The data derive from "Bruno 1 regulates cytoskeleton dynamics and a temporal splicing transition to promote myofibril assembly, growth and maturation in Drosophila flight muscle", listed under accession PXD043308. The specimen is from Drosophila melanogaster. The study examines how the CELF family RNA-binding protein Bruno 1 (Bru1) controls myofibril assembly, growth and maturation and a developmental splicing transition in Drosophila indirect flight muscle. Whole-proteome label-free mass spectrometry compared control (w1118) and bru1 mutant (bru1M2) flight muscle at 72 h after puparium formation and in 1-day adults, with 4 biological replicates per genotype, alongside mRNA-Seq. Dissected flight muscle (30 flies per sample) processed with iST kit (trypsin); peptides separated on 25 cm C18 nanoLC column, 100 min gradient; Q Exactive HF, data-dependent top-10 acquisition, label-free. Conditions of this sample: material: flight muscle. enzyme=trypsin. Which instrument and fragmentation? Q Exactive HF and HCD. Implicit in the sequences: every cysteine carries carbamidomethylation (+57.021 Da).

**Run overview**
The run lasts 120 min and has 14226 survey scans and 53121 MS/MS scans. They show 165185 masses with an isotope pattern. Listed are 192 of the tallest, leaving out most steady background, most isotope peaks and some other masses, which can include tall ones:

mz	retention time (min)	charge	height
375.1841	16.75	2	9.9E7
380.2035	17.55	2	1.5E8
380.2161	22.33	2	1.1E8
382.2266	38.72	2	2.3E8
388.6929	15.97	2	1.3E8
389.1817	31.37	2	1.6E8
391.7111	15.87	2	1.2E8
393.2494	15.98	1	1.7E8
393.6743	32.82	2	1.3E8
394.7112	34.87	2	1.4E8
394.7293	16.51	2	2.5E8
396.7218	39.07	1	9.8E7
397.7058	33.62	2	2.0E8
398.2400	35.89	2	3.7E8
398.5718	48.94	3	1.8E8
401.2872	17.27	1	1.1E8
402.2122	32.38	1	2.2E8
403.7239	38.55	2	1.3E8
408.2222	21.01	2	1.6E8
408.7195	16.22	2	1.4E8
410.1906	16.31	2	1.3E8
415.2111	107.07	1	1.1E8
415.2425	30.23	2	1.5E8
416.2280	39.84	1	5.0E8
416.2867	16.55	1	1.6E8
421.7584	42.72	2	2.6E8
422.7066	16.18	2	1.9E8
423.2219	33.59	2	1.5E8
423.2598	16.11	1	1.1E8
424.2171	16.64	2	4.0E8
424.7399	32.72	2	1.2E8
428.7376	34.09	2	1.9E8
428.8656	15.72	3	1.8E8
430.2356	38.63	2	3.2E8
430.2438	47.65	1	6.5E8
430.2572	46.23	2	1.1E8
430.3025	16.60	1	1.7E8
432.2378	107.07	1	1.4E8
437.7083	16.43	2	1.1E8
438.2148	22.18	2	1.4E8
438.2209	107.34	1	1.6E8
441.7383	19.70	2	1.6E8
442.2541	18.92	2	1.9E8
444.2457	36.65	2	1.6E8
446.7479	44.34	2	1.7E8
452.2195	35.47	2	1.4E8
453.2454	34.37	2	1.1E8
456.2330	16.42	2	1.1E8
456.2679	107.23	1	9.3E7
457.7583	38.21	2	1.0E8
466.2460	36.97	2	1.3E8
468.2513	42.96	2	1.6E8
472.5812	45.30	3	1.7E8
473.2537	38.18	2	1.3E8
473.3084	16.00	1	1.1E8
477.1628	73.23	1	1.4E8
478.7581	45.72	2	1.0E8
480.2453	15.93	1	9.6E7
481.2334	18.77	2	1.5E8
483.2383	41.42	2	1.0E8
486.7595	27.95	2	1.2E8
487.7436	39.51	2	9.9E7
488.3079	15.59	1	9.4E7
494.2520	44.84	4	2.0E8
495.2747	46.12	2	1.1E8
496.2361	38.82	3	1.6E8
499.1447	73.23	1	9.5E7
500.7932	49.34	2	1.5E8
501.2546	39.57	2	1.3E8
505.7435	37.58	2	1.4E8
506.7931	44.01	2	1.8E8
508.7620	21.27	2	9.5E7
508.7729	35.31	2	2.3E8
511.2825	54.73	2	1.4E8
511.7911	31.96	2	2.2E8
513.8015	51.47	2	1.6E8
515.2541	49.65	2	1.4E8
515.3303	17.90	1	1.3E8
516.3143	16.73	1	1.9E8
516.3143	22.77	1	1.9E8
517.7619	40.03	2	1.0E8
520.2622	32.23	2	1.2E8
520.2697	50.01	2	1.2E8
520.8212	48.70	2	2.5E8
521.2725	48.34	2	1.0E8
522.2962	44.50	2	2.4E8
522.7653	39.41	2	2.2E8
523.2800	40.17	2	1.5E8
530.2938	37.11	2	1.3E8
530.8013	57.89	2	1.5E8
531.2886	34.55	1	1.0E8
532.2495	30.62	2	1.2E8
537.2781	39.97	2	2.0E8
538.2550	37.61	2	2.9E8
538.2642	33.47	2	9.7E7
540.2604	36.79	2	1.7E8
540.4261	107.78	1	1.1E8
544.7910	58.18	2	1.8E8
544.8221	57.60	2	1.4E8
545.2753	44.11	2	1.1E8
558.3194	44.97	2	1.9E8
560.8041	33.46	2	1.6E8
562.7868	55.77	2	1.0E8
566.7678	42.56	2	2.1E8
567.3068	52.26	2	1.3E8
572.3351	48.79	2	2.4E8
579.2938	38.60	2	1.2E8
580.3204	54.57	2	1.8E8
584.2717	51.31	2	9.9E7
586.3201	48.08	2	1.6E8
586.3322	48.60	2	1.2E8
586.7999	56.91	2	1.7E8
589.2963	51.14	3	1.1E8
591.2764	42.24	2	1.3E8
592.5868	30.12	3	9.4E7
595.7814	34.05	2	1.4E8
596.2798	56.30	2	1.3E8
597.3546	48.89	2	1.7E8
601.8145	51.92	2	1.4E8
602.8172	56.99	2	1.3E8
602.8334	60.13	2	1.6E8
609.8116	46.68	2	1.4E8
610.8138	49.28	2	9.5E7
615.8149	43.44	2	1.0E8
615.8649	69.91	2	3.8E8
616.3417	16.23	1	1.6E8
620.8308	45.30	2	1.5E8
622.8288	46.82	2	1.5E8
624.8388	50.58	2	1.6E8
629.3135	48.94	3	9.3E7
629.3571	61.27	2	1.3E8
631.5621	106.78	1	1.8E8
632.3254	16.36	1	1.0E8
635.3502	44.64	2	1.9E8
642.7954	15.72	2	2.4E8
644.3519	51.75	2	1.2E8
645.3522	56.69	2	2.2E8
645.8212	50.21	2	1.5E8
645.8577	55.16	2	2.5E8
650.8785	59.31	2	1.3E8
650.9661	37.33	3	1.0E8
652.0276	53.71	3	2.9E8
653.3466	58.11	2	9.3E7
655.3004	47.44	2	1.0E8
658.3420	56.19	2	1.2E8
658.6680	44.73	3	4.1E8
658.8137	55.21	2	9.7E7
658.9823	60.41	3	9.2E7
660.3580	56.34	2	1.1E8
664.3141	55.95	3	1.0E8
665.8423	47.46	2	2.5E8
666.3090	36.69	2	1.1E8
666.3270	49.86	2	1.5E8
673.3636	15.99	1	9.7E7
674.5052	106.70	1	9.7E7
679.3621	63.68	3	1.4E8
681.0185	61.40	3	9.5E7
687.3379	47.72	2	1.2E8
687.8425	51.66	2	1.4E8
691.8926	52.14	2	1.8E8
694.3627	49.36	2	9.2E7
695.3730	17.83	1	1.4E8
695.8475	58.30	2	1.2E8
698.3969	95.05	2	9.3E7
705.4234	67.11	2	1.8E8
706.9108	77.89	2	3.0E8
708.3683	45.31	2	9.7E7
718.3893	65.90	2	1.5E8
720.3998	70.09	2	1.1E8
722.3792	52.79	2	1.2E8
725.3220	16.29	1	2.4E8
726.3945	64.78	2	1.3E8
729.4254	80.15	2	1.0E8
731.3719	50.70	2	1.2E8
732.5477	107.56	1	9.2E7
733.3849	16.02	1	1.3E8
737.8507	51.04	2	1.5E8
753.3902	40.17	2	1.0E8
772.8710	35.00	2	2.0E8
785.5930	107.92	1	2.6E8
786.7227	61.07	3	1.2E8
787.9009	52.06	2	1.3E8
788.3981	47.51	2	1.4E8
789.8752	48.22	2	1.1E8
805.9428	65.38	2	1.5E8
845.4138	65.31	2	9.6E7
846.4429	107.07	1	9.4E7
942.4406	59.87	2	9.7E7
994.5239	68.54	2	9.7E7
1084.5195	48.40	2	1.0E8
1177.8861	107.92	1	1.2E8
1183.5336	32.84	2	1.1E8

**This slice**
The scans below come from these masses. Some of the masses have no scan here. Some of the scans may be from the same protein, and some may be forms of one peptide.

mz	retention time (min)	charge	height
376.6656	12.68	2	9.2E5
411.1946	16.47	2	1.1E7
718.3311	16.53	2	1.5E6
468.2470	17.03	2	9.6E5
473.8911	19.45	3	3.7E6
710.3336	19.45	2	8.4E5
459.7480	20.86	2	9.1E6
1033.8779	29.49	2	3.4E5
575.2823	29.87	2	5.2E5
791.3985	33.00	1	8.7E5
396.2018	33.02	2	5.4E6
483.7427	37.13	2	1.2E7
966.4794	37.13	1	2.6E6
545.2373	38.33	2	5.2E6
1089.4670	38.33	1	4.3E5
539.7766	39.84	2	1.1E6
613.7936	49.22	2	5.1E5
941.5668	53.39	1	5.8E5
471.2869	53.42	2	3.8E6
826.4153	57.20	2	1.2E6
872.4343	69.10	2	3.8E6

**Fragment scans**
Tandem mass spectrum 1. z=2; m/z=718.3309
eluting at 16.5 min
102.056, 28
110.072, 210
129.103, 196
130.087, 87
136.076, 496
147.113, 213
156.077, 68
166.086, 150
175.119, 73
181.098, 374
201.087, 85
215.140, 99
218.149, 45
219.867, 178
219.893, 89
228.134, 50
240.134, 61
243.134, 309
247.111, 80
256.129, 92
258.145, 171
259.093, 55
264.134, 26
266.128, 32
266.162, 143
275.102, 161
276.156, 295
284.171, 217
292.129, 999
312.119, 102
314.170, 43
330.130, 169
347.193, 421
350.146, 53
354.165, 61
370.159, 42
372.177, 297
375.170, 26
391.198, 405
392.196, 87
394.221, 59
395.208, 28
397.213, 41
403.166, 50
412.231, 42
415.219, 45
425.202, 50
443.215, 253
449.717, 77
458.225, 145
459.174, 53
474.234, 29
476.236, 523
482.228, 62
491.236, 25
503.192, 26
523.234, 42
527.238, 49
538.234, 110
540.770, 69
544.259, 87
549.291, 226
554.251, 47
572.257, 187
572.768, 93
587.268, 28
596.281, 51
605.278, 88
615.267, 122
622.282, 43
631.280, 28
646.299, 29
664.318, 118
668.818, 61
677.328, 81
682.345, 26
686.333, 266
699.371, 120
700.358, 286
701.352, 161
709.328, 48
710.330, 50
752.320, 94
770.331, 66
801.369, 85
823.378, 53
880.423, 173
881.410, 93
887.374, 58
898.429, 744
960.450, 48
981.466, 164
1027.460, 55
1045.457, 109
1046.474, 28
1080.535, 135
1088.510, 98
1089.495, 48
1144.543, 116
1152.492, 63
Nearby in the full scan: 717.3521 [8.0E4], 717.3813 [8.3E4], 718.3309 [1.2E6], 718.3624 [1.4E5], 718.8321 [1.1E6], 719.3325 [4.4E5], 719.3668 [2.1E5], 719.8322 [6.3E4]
Peptide candidates:
* YQVM[Oxidation]PHDHQHK [0.99]
Matched peaks: 147.113 y1, 284.171 y2, 412.231 y3, 549.291 y4, 664.318 y5, 801.369 y6, 898.429 y7, 449.717 y7++, 1045.457 y8, 523.234 y8++, 1144.543 y9, 572.768 y9++, 292.129 b2, 391.198 b3, 538.234 b4, 887.374 b7, 1152.492 b9, 129.103 y1-H2O, 130.087 y1-NH3, 266.162 y2-H2O, 394.221 y3-H2O, 395.208 y3-NH3, 880.423 y7-H2O, 881.410 y7-NH3, 981.466 y8-CH4SO, 1027.460 y8-H2O, 491.236 y8-CH4SO++, 1080.535 y9-CH4SO, 540.770 y9-CH4SO++, 275.102 b2-NH3, 474.234 b4-CH4SO, 823.378 b7-CH4SO, 264.134 a2, 686.333 precursor-CH4SO++, 709.328 precursor-H2O++, 350.146 int. PHD, 375.170 int. QVM[Oxidation], 615.267 int. PHDHQ, 752.320 int. PHDHQH, 110.072 immonium H, 136.076 immonium Y

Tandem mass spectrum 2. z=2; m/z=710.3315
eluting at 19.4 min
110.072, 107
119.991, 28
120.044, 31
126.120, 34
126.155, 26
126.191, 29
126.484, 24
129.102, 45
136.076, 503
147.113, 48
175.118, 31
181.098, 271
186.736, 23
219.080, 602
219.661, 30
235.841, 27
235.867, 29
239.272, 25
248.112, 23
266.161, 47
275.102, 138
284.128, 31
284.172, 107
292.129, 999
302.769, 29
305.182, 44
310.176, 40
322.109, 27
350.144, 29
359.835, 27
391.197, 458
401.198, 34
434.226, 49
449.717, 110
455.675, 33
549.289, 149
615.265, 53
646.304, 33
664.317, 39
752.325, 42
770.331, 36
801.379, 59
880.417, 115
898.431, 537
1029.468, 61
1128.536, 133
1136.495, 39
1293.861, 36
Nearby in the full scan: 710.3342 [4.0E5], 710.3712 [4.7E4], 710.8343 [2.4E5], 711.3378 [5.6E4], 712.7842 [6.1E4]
Relative to scan 1, this peptide measures about 16.00 Da lighter. Recurring here: that scan's b3, y1, y2, y4, y5, y6, y7 and y7++. Shifted by that mass: scan 1's b9 to 1136.495, y8 to 1029.468, y9 to 1128.536.
Peptide candidates:
* YQVMPHDHQHK [0.99]
Matched peaks: 147.113 y1, 284.172 y2, 549.289 y4, 664.317 y5, 801.379 y6, 898.431 y7, 449.717 y7++, 1029.468 y8, 1128.536 y9, 292.129 b2, 391.197 b3, 1136.495 b9, 129.102 y1-H2O, 266.161 y2-H2O, 646.304 y5-H2O, 880.417 y7-H2O, 275.102 b2-NH3, 350.144 int. PHD, 615.265 int. PHDHQ, 752.325 int. PHDHQH, 110.072 immonium H, 136.076 immonium Y

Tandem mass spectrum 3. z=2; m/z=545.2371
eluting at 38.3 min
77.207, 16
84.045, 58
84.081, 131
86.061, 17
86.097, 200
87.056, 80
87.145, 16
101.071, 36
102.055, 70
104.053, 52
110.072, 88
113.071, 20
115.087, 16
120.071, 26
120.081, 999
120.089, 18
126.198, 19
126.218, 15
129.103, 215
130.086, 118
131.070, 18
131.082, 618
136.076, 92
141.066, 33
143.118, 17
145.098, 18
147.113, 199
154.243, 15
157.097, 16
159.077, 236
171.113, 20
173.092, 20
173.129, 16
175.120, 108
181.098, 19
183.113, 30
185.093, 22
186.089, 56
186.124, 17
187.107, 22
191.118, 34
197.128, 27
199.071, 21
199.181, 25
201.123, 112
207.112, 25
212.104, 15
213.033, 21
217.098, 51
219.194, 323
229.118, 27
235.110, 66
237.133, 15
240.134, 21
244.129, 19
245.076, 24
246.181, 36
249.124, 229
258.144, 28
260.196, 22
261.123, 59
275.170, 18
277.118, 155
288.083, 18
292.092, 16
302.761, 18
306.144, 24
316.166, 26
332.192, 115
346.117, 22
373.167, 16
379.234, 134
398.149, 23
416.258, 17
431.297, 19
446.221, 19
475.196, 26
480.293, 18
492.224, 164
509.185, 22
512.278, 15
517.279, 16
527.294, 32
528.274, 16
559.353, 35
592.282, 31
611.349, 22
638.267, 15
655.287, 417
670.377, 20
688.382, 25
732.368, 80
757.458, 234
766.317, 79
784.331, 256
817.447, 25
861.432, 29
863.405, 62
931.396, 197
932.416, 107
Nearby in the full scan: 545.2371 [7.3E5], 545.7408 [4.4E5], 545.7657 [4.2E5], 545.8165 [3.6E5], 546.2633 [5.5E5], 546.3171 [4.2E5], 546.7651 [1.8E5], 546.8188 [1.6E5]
Peptide candidates:
* SAFEYCGQK [0.99]
Matched peaks: 147.113 y1, 275.170 y2, 332.192 y3, 492.224 y4, 655.287 y5, 784.331 y6, 931.396 y7, 159.077 b2, 306.144 b3, 129.103 y1-H2O, 130.086 y1-NH3, 258.144 y2-NH3, 475.196 y4-NH3, 638.267 y5-NH3, 766.317 y6-H2O, 141.066 b2-H2O, 131.082 a2, 186.089 int. GQ, 249.124 int. FE-CO, 277.118 int. FE, 346.117 int. CGQ, 509.185 int. YCGQ, 84.045 immonium E-H2O, 84.081 immonium K-NH3, 101.071 immonium Q, 102.055 immonium E, 120.081 immonium F, 136.076 immonium Y

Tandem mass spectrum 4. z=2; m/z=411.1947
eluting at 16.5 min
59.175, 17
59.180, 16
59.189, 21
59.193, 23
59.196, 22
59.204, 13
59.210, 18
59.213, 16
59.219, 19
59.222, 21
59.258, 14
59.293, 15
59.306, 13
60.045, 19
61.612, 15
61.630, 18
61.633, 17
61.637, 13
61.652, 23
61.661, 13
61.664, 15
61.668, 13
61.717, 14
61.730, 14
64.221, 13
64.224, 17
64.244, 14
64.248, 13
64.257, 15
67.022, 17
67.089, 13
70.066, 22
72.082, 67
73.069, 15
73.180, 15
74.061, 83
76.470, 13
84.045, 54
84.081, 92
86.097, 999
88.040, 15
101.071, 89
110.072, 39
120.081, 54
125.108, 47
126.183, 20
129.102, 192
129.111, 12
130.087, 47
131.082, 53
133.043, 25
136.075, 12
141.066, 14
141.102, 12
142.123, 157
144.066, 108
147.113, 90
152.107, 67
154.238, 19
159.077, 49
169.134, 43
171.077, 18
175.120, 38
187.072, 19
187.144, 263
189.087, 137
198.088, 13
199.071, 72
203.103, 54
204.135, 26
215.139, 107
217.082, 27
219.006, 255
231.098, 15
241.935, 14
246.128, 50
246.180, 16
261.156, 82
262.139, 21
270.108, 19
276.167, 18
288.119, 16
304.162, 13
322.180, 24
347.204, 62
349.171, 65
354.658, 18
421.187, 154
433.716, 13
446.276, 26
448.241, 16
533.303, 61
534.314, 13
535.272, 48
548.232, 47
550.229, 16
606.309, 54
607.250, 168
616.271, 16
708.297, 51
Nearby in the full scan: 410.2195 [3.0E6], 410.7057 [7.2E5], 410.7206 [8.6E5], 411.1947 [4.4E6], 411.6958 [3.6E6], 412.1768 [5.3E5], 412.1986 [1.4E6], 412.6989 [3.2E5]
Peptide candidates:
* LTGECGGK [0.99]
Matched peaks: 147.113 y1, 204.135 y2, 261.156 y3, 421.187 y4, 550.229 y5, 607.250 y6, 708.297 y7, 215.139 b2, 129.102 y1-H2O, 130.087 y1-NH3, 187.144 a2, 270.108 int. TGE-H2O, 288.119 int. TGE, 74.061 immonium T, 84.045 immonium E-H2O, 84.081 immonium K-NH3, 86.097 immonium L/I, 133.043 immonium C(cam)

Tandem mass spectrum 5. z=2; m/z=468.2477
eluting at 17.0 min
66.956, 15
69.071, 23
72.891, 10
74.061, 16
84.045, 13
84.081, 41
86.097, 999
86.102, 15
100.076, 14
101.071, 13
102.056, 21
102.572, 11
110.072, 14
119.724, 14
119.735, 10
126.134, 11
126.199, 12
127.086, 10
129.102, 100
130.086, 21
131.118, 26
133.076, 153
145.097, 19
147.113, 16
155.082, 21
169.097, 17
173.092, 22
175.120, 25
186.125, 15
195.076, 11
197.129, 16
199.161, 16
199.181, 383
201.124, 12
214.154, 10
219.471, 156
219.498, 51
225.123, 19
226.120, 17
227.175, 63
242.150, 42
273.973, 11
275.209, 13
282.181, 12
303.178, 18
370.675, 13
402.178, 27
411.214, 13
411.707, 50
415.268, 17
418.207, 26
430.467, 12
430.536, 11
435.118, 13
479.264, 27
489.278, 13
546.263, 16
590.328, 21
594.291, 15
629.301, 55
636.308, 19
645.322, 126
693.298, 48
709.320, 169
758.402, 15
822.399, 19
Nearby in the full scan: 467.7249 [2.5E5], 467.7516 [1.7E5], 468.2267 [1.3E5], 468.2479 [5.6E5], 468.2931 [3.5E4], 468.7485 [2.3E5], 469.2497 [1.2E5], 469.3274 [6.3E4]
Peptide candidates:
* IIDDGM[Oxidation]KK [0.99]
Matched peaks: 147.113 y1, 275.209 y2, 479.264 y4, 594.291 y5, 709.320 y6, 822.399 y7, 411.707 y7++, 227.175 b2, 129.102 y1-H2O, 130.086 y1-NH3, 415.268 y4-CH4SO, 645.322 y6-CH4SO, 758.402 y7-CH4SO, 199.181 a2, 435.118 int. DDGM[Oxidation], 84.081 immonium K-NH3, 86.097 immonium L/I

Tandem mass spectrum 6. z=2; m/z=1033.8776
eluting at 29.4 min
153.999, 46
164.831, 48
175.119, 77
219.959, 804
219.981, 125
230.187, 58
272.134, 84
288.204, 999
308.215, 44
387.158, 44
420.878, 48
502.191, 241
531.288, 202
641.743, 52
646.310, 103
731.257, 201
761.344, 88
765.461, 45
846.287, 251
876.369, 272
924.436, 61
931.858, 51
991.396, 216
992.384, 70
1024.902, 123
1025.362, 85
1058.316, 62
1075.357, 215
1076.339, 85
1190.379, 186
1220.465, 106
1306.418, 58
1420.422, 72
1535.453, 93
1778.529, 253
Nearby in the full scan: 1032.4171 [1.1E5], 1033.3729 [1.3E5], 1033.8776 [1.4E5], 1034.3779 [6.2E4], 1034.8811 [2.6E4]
Peptide candidates: unknown
Several fragments fit a peptide of similar m/z: RDDDNDDNDDDDDQDIR, 2+, precursor 1033.38. Ions: 175.119 y1, 272.134 b2, 288.204 y2, 502.191 b4, 531.288 y4, 731.257 b6, 761.344 y6, 846.287 b7, 876.369 y7, 991.396 y8, 1075.357 b9, 1190.379 b10, 1220.465 y10

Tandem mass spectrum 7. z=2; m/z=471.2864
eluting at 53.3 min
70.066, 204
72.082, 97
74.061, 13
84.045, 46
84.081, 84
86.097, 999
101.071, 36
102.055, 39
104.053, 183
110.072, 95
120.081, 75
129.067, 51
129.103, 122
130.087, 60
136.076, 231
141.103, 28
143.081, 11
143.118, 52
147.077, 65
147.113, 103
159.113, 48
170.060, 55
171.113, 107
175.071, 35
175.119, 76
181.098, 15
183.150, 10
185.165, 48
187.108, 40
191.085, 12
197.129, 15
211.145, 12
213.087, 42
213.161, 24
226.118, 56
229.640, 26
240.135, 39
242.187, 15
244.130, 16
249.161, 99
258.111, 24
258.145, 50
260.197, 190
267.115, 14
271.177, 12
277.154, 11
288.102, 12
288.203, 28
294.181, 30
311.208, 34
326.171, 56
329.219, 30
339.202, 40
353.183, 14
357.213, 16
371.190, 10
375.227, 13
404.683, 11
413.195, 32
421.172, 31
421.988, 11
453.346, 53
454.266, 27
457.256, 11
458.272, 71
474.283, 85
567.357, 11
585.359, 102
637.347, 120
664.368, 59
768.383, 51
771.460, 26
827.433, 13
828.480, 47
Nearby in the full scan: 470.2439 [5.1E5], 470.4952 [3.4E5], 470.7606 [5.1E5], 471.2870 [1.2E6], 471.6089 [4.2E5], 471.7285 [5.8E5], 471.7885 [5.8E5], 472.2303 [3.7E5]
Peptide candidates:
* LGSVIPDLK [0.99]
Matched peaks: 147.113 y1, 260.197 y2, 375.227 y3, 585.359 y5, 771.460 y7, 828.480 y8, 171.113 b2, 258.145 b3, 357.213 b4, 567.357 b6, 129.103 y1-H2O, 130.087 y1-NH3, 242.187 y2-H2O, 454.266 y4-H2O, 240.135 b3-H2O, 339.202 b4-H2O, 664.368 b7-H2O, 143.118 a2, 329.219 a4, 159.113 int. SV-CO, 183.150 int. IP-CO, 185.165 int. VI-CO, 187.108 int. SV, 211.145 int. IP, 213.087 int. PD, 213.161 int. VI, 226.118 int. GSV-H2O, 244.130 int. GSV, 326.171 int. IPD, 70.066 immonium P, 72.082 immonium V, 84.081 immonium K-NH3, 86.097 immonium L/I

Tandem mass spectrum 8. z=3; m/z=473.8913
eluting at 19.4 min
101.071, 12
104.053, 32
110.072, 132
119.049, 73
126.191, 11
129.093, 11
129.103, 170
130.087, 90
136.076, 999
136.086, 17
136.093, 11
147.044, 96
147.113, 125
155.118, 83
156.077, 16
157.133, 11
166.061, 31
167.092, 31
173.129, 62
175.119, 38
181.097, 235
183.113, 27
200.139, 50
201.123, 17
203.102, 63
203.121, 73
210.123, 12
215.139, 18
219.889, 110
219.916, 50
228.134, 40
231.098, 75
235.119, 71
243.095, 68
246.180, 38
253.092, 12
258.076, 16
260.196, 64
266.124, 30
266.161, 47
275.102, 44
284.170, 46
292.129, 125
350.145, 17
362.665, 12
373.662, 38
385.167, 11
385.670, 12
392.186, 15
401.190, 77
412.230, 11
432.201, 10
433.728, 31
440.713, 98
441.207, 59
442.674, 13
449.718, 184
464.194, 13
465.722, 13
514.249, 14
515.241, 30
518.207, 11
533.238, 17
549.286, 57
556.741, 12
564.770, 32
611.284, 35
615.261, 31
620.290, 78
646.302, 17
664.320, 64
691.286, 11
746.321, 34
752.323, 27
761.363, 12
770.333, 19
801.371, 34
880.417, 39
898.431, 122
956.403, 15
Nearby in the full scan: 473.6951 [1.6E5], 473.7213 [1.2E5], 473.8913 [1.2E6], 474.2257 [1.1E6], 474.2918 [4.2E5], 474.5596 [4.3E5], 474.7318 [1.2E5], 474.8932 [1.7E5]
The same neutral mass as scan 2, at another charge and at about the same time. Shared peaks include scan 2's b2, y1, y2, y4, y5, y6, y7 and y7++.
Peptide candidates:
* YQVMPHDHQHK [0.99]
Matched peaks: 147.113 y1, 284.170 y2, 412.230 y3, 549.286 y4, 664.320 y5, 801.371 y6, 401.190 y6++, 898.431 y7, 449.718 y7++, 515.241 y8++, 564.770 y9++, 292.129 b2, 129.103 y1-H2O, 130.087 y1-NH3, 266.161 y2-H2O, 646.302 y5-H2O, 392.186 y6-H2O++, 880.417 y7-H2O, 440.713 y7-H2O++, 441.207 y7-NH3++, 620.290 y10-NH3++, 275.102 b2-NH3, 200.139 int. QV-CO, 228.134 int. QV, 235.119 int. PH, 253.092 int. HD, 266.124 int. HQ, 350.145 int. PHD, 518.207 int. HDHQ, 615.261 int. PHDHQ, 752.323 int. PHDHQH, 101.071 immonium Q, 104.053 immonium M, 110.072 immonium H, 136.076 immonium Y

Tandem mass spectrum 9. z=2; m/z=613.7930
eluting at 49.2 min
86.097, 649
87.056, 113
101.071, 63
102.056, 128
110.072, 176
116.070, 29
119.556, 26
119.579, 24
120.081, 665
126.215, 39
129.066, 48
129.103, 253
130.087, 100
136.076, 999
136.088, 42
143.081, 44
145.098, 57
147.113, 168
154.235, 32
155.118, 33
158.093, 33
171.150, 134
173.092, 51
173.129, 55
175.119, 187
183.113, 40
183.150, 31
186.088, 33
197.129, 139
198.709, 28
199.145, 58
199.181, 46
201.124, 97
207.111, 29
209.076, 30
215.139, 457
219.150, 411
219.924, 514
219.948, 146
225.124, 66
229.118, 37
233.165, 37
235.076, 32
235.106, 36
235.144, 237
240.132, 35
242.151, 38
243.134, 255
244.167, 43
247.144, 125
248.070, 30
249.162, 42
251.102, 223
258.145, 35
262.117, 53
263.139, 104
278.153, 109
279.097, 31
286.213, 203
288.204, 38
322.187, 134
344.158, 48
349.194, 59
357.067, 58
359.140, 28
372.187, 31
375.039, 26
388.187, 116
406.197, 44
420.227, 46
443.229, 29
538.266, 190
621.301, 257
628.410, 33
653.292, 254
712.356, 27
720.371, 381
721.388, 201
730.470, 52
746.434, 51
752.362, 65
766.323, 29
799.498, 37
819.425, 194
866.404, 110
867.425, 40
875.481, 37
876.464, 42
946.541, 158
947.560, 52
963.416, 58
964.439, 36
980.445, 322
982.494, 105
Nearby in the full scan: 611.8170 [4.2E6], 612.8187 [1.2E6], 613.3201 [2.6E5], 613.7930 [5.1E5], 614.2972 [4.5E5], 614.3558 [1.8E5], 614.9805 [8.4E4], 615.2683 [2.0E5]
Peptide candidates:
* VFNNVDSEFR [0.99]
Matched peaks: 175.119 y1, 322.187 y2, 538.266 y4, 653.292 y5, 752.362 y6, 866.404 y7, 980.445 y8, 247.144 b2, 158.093 y1-NH3, 963.416 y8-NH3, 344.158 b3-NH3, 219.150 a2, 87.056 immonium N, 102.056 immonium E, 120.081 immonium F

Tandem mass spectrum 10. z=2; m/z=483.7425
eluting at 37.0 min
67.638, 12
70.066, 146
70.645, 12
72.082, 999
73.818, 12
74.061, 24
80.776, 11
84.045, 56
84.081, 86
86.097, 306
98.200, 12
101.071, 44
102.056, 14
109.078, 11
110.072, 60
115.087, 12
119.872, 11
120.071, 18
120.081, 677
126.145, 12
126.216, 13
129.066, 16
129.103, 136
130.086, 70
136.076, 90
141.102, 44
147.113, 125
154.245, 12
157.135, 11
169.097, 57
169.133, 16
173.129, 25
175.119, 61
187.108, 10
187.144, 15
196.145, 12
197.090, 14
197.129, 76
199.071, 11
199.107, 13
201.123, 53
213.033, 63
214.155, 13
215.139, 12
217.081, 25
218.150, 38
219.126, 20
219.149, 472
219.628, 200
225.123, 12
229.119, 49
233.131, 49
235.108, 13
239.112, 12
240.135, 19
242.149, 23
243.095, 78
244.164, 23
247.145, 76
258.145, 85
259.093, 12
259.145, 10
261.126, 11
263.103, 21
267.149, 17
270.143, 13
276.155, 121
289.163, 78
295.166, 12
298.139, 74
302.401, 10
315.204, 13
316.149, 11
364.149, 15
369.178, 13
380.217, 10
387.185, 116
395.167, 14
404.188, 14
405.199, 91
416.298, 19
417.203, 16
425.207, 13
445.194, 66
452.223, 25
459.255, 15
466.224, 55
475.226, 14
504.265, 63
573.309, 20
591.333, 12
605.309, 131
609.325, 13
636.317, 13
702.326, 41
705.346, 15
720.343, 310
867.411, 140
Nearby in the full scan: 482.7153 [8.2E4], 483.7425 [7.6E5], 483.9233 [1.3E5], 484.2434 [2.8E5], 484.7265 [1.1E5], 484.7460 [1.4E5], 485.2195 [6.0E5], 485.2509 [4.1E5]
Peptide candidates:
* VFDTVEEK [0.99]
Matched peaks: 147.113 y1, 276.155 y2, 405.199 y3, 504.265 y4, 605.309 y5, 720.343 y6, 867.411 y7, 247.145 b2, 129.103 y1-H2O, 130.086 y1-NH3, 258.145 y2-H2O, 387.185 y3-H2O, 702.326 y6-H2O, 425.207 y7-H2O++, 219.149 a2, 475.226 precursor-NH3++, 173.129 int. TV-CO, 199.071 int. DT-H2O, 201.123 int. TV, 217.081 int. DT, 229.119 int. VE, 235.108 int. FD-CO, 259.093 int. EE, 263.103 int. FD, 298.139 int. DTV-H2O, 316.149 int. DTV, 364.149 int. FDT, 445.194 int. DTVE, 72.082 immonium V, 74.061 immonium T, 84.045 immonium E-H2O, 84.081 immonium K-NH3, 102.056 immonium E, 120.081 immonium F

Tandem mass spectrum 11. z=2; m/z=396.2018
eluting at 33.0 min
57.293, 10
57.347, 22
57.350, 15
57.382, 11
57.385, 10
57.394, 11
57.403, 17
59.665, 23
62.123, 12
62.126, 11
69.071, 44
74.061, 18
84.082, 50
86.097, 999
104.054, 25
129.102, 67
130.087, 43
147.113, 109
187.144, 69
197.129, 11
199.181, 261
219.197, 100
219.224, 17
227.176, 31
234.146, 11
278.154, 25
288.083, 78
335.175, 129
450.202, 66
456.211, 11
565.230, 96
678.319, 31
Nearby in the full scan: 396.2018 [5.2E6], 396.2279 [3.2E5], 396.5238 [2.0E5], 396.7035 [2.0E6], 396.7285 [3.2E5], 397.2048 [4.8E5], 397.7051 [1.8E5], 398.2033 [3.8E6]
Compared with scan 5, this peptide measures about 144.09 Da lighter. Recurring here: that scan's b2 and y1. Moved by the same mass: that scan's y4 to 335.175 (y3 here), y5 to 450.202 (y4 here), y6 to 565.230 (y5 here), y7 to 678.319 (y6 here).
Peptide candidates:
* IIDDGMK [0.99]
Matched peaks: 147.113 y1, 278.154 y2, 335.175 y3, 450.202 y4, 565.230 y5, 678.319 y6, 227.176 b2, 129.102 y1-H2O, 130.087 y1-NH3, 199.181 a2, 288.083 int. DDG, 84.082 immonium K-NH3, 86.097 immonium L/I, 104.054 immonium M

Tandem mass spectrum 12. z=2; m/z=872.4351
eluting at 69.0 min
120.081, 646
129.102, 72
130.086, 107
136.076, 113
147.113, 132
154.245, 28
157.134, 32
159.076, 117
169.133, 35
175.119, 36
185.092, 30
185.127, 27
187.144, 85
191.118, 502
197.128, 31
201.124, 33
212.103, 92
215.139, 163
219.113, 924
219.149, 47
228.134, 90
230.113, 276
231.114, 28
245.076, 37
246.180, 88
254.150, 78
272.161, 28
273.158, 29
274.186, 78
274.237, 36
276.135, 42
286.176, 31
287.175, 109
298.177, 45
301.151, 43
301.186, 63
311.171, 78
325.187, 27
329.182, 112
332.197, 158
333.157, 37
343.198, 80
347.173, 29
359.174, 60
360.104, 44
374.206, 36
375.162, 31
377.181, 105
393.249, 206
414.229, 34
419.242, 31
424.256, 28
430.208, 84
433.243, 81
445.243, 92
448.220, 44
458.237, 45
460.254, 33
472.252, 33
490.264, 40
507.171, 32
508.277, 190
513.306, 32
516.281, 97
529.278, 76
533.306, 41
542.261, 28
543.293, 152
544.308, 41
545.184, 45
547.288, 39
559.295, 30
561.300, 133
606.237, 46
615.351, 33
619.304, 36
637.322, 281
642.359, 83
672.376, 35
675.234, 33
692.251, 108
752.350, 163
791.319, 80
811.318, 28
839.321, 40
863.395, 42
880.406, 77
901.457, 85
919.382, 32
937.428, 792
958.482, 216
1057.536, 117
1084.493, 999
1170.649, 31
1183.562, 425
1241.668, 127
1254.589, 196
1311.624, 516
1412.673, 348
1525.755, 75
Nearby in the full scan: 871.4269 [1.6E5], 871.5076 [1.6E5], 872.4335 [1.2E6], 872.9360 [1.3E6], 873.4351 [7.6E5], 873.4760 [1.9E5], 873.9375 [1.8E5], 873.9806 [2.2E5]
Peptide candidates:
* FALTGAVFGQDEDFVK [0.99]
Matched peaks: 147.113 y1, 246.180 y2, 393.249 y3, 508.277 y4, 637.322 y5, 752.350 y6, 880.406 y7, 937.428 y8, 1084.493 y9, 1183.562 y10, 1254.589 y11, 1311.624 y12, 1412.673 y13, 1525.755 y14, 219.113 b2, 332.197 b3, 433.243 b4, 490.264 b5, 561.300 b6, 129.102 y1-H2O, 130.086 y1-NH3, 619.304 y5-H2O, 472.252 b5-H2O, 543.293 b6-H2O, 642.359 b7-H2O, 191.118 a2, 533.306 a6, 157.134 int. AL-CO, 159.076 int. TG, 185.127 int. AL, 187.144 int. LT-CO, 197.128 int. LT-H2O, 212.103 int. TGA-H2O, 215.139 int. LT, 228.134 int. GAV, 230.113 int. TGA, 245.076 int. DE, 254.150 int. LTG-H2O, 272.161 int. LTG, 286.176 int. ALT, 329.182 int. TGAV, 333.157 int. FGQ, 343.198 int. ALTG, 360.104 int. DED, 507.171 int. DEDF, 120.081 immonium F, 231.114 int. TGA isotope

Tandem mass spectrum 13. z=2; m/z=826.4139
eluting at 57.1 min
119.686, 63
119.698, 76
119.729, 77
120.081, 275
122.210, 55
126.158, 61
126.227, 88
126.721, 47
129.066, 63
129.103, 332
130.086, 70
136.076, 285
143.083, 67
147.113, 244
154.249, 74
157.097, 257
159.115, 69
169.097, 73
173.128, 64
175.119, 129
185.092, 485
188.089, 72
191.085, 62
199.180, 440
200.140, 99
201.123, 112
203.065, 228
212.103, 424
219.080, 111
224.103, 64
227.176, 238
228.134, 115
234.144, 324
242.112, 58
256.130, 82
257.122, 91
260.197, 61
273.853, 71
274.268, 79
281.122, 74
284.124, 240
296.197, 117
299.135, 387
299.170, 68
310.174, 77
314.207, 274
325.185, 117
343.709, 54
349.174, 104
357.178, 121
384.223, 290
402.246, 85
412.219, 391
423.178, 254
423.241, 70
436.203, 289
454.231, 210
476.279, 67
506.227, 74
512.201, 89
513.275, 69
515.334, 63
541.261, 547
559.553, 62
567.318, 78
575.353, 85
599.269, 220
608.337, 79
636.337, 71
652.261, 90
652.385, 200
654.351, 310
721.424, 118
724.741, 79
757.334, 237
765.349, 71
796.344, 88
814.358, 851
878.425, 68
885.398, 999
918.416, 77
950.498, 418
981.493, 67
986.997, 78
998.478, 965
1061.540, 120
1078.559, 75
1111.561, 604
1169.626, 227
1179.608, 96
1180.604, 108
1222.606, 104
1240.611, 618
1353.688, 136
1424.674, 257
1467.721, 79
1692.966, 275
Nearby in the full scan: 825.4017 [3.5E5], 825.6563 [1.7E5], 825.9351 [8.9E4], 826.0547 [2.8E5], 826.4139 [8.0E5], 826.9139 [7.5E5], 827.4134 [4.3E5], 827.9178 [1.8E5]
Peptide candidates:
* SPNLEILAGGTYSDSK [0.99]
Matched peaks: 147.113 y1, 234.144 y2, 349.174 y3, 436.203 y4, 599.269 y5, 757.334 y7, 814.358 y8, 885.398 y9, 998.478 y10, 1111.561 y11, 1240.611 y12, 1353.688 y13, 1467.721 y14, 185.092 b2, 299.135 b3, 412.219 b4, 541.261 b5, 654.351 b6, 129.103 y1-H2O, 130.086 y1-NH3, 796.344 y8-H2O, 1222.606 y12-H2O, 281.122 b3-H2O, 636.337 b6-H2O, 157.097 a2, 384.223 a4, 129.066 int. AG, 200.140 int. NL-CO, 203.065 int. SD, 212.103 int. PN, 228.134 int. NL, 299.170 int. LAGG, 325.185 int. PNL, 357.178 int. NLE, 454.231 int. PNLE, 136.076 immonium Y
Apparently also in the isolation window: IISMQQGGDLGQIYK, 2+, precursor 825.93. Ions: 227.176 b2, 310.174 y2, 314.207 b3, 608.337 y5, 721.424 y6, 950.498 y9, 1424.674 y13

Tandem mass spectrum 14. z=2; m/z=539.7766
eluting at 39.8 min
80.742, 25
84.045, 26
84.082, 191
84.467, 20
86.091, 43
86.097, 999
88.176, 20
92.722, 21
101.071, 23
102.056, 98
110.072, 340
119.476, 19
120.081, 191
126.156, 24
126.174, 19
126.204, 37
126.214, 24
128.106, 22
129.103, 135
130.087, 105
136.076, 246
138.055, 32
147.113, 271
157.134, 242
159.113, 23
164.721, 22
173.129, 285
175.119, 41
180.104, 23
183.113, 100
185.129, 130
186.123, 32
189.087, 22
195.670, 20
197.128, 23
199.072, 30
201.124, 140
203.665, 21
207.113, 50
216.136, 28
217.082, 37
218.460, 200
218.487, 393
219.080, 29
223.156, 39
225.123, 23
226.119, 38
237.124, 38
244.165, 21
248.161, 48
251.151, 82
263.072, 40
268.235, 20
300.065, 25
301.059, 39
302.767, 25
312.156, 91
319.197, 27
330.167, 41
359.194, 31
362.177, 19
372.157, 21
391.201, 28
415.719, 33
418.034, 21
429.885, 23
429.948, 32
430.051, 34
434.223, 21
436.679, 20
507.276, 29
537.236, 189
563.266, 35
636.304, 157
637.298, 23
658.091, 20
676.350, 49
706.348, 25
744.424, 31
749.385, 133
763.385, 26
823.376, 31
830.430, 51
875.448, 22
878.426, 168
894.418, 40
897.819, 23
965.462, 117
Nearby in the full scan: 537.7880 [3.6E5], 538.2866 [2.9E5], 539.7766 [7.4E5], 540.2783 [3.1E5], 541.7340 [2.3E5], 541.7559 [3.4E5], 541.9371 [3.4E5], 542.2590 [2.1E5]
Peptide candidates:
* LSELVCETK [0.99]
Matched peaks: 147.113 y1, 248.161 y2, 537.236 y4, 636.304 y5, 749.385 y6, 878.426 y7, 965.462 y8, 201.124 b2, 330.167 b3, 129.103 y1-H2O, 130.087 y1-NH3, 359.194 y3-H2O, 183.113 b2-H2O, 312.156 b3-H2O, 173.129 a2, 189.087 int. SE-CO, 199.072 int. SE-H2O, 217.082 int. SE, 84.045 immonium E-H2O, 84.082 immonium K-NH3, 86.097 immonium L/I, 102.056 immonium E

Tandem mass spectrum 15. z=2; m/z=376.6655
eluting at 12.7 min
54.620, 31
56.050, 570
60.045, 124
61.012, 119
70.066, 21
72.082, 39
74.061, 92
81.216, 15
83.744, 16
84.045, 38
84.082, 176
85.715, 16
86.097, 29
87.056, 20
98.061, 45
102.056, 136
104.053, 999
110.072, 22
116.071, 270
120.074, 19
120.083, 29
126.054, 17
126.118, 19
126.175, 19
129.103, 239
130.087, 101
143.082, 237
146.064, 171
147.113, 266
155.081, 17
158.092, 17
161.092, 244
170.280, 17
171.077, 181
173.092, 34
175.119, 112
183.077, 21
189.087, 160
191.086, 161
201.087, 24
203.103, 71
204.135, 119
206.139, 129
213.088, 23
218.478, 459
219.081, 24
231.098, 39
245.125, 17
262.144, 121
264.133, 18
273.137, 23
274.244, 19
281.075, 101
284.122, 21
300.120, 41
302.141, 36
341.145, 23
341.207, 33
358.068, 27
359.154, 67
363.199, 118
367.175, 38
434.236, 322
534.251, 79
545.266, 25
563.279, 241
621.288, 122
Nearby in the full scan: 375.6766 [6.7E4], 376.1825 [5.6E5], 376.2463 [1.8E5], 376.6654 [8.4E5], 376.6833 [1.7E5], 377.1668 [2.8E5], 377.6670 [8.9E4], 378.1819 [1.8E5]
Peptide candidates:
* MSGTNDK [0.55]
Matched peaks: 147.113 y1, 262.144 y2, 534.251 y5, 621.288 y6, 219.081 b2, 129.103 y1-H2O, 130.087 y1-NH3, 359.154 y3-NH3, 302.141 y6-H2O++, 191.086 a2, 60.045 immonium S, 74.061 immonium T, 84.082 immonium K-NH3, 87.056 immonium N, 104.053 immonium M

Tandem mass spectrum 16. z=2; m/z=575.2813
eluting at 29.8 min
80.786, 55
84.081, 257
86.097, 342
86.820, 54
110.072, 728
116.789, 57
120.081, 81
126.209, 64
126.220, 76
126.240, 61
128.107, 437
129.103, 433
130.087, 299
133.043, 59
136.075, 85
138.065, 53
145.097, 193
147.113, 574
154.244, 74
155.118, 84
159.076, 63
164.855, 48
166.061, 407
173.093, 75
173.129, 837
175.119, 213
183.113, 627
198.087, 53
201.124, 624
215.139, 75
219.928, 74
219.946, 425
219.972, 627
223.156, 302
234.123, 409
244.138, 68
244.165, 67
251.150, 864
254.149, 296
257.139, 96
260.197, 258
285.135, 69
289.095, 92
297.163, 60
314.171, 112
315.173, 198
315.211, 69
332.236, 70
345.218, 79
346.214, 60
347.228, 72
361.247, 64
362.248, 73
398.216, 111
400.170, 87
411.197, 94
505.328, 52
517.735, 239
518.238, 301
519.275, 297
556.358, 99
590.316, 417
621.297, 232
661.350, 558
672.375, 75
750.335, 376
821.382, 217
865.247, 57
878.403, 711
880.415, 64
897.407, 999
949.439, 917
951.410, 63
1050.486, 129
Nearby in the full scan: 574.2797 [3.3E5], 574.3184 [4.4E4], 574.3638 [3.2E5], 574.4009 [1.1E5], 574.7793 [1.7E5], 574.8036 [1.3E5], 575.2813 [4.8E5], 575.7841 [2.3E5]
Peptide candidates:
* VTAGCAAGDTVK [0.99]
Matched peaks: 147.113 y1, 347.228 y3, 519.275 y5, 590.316 y6, 661.350 y7, 821.382 y8, 411.197 y8++, 878.403 y9, 949.439 y10, 1050.486 y11, 201.124 b2, 129.103 y1-H2O, 130.087 y1-NH3, 183.113 b2-H2O, 254.149 b3-H2O, 173.129 a2, 244.165 a3, 289.095 int. AGC, 84.081 immonium K-NH3, 133.043 immonium C(cam)

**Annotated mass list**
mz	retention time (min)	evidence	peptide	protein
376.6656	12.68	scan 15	MSGTNDK (uncertain)	P5CDh1, if the peptide is right
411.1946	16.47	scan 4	LTGECGGK	P5CDh1
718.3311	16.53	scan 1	YQVM[Oxidation]PHDHQHK	P5CDh1
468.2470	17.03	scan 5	IIDDGM[Oxidation]KK	Receptor expression-enhancing protein (F0JAH0)
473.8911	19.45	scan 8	YQVMPHDHQHK	P5CDh1
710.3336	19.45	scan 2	YQVMPHDHQHK	P5CDh1
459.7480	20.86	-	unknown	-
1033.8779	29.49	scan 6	unknown	-
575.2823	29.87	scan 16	VTAGCAAGDTVK	S-Lap3
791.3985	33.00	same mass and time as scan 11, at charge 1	IIDDGMK	Receptor expression-enhancing protein (F0JAH0)
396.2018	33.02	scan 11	IIDDGMK	Receptor expression-enhancing protein (F0JAH0)
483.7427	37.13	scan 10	VFDTVEEK	Receptor expression-enhancing protein (F0JAH0)
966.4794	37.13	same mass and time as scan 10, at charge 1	VFDTVEEK	Receptor expression-enhancing protein (F0JAH0)
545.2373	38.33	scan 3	SAFEYCGQK	P5CDh1
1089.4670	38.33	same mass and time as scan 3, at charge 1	SAFEYCGQK	P5CDh1
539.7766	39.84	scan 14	LSELVCETK	S-Lap3
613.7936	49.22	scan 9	VFNNVDSEFR	S-Lap3
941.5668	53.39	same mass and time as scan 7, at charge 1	LGSVIPDLK	P5CDh1
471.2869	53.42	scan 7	LGSVIPDLK	P5CDh1
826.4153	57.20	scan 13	SPNLEILAGGTYSDSK	P5CDh1
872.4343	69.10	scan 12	FALTGAVFGQDEDFVK	P5CDh1

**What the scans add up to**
- Scans 1, 2, 3, 4, 7, 8, 12 and 13: 6 peptides of Multifunctional fusion protein (P5CDh1, Q8T3P0). These scans cover residues 27-35, 89-99, 322-329, 350-358, 420-435 and 486-501 of its 574 residues. Scan 15 may belong here too.
- Scans 5, 10 and 11: 3 peptides of Receptor expression-enhancing protein (CG8331-RD, F0JAH0). These scans cover residues 53-60 and 186-193 of its 201 residues.
- Scans 9, 14 and 16: 3 peptides of Cytosol aminopeptidase (S-Lap3, Q961W5). These scans cover residues 33-44, 79-87 and 97-106 of its 535 residues.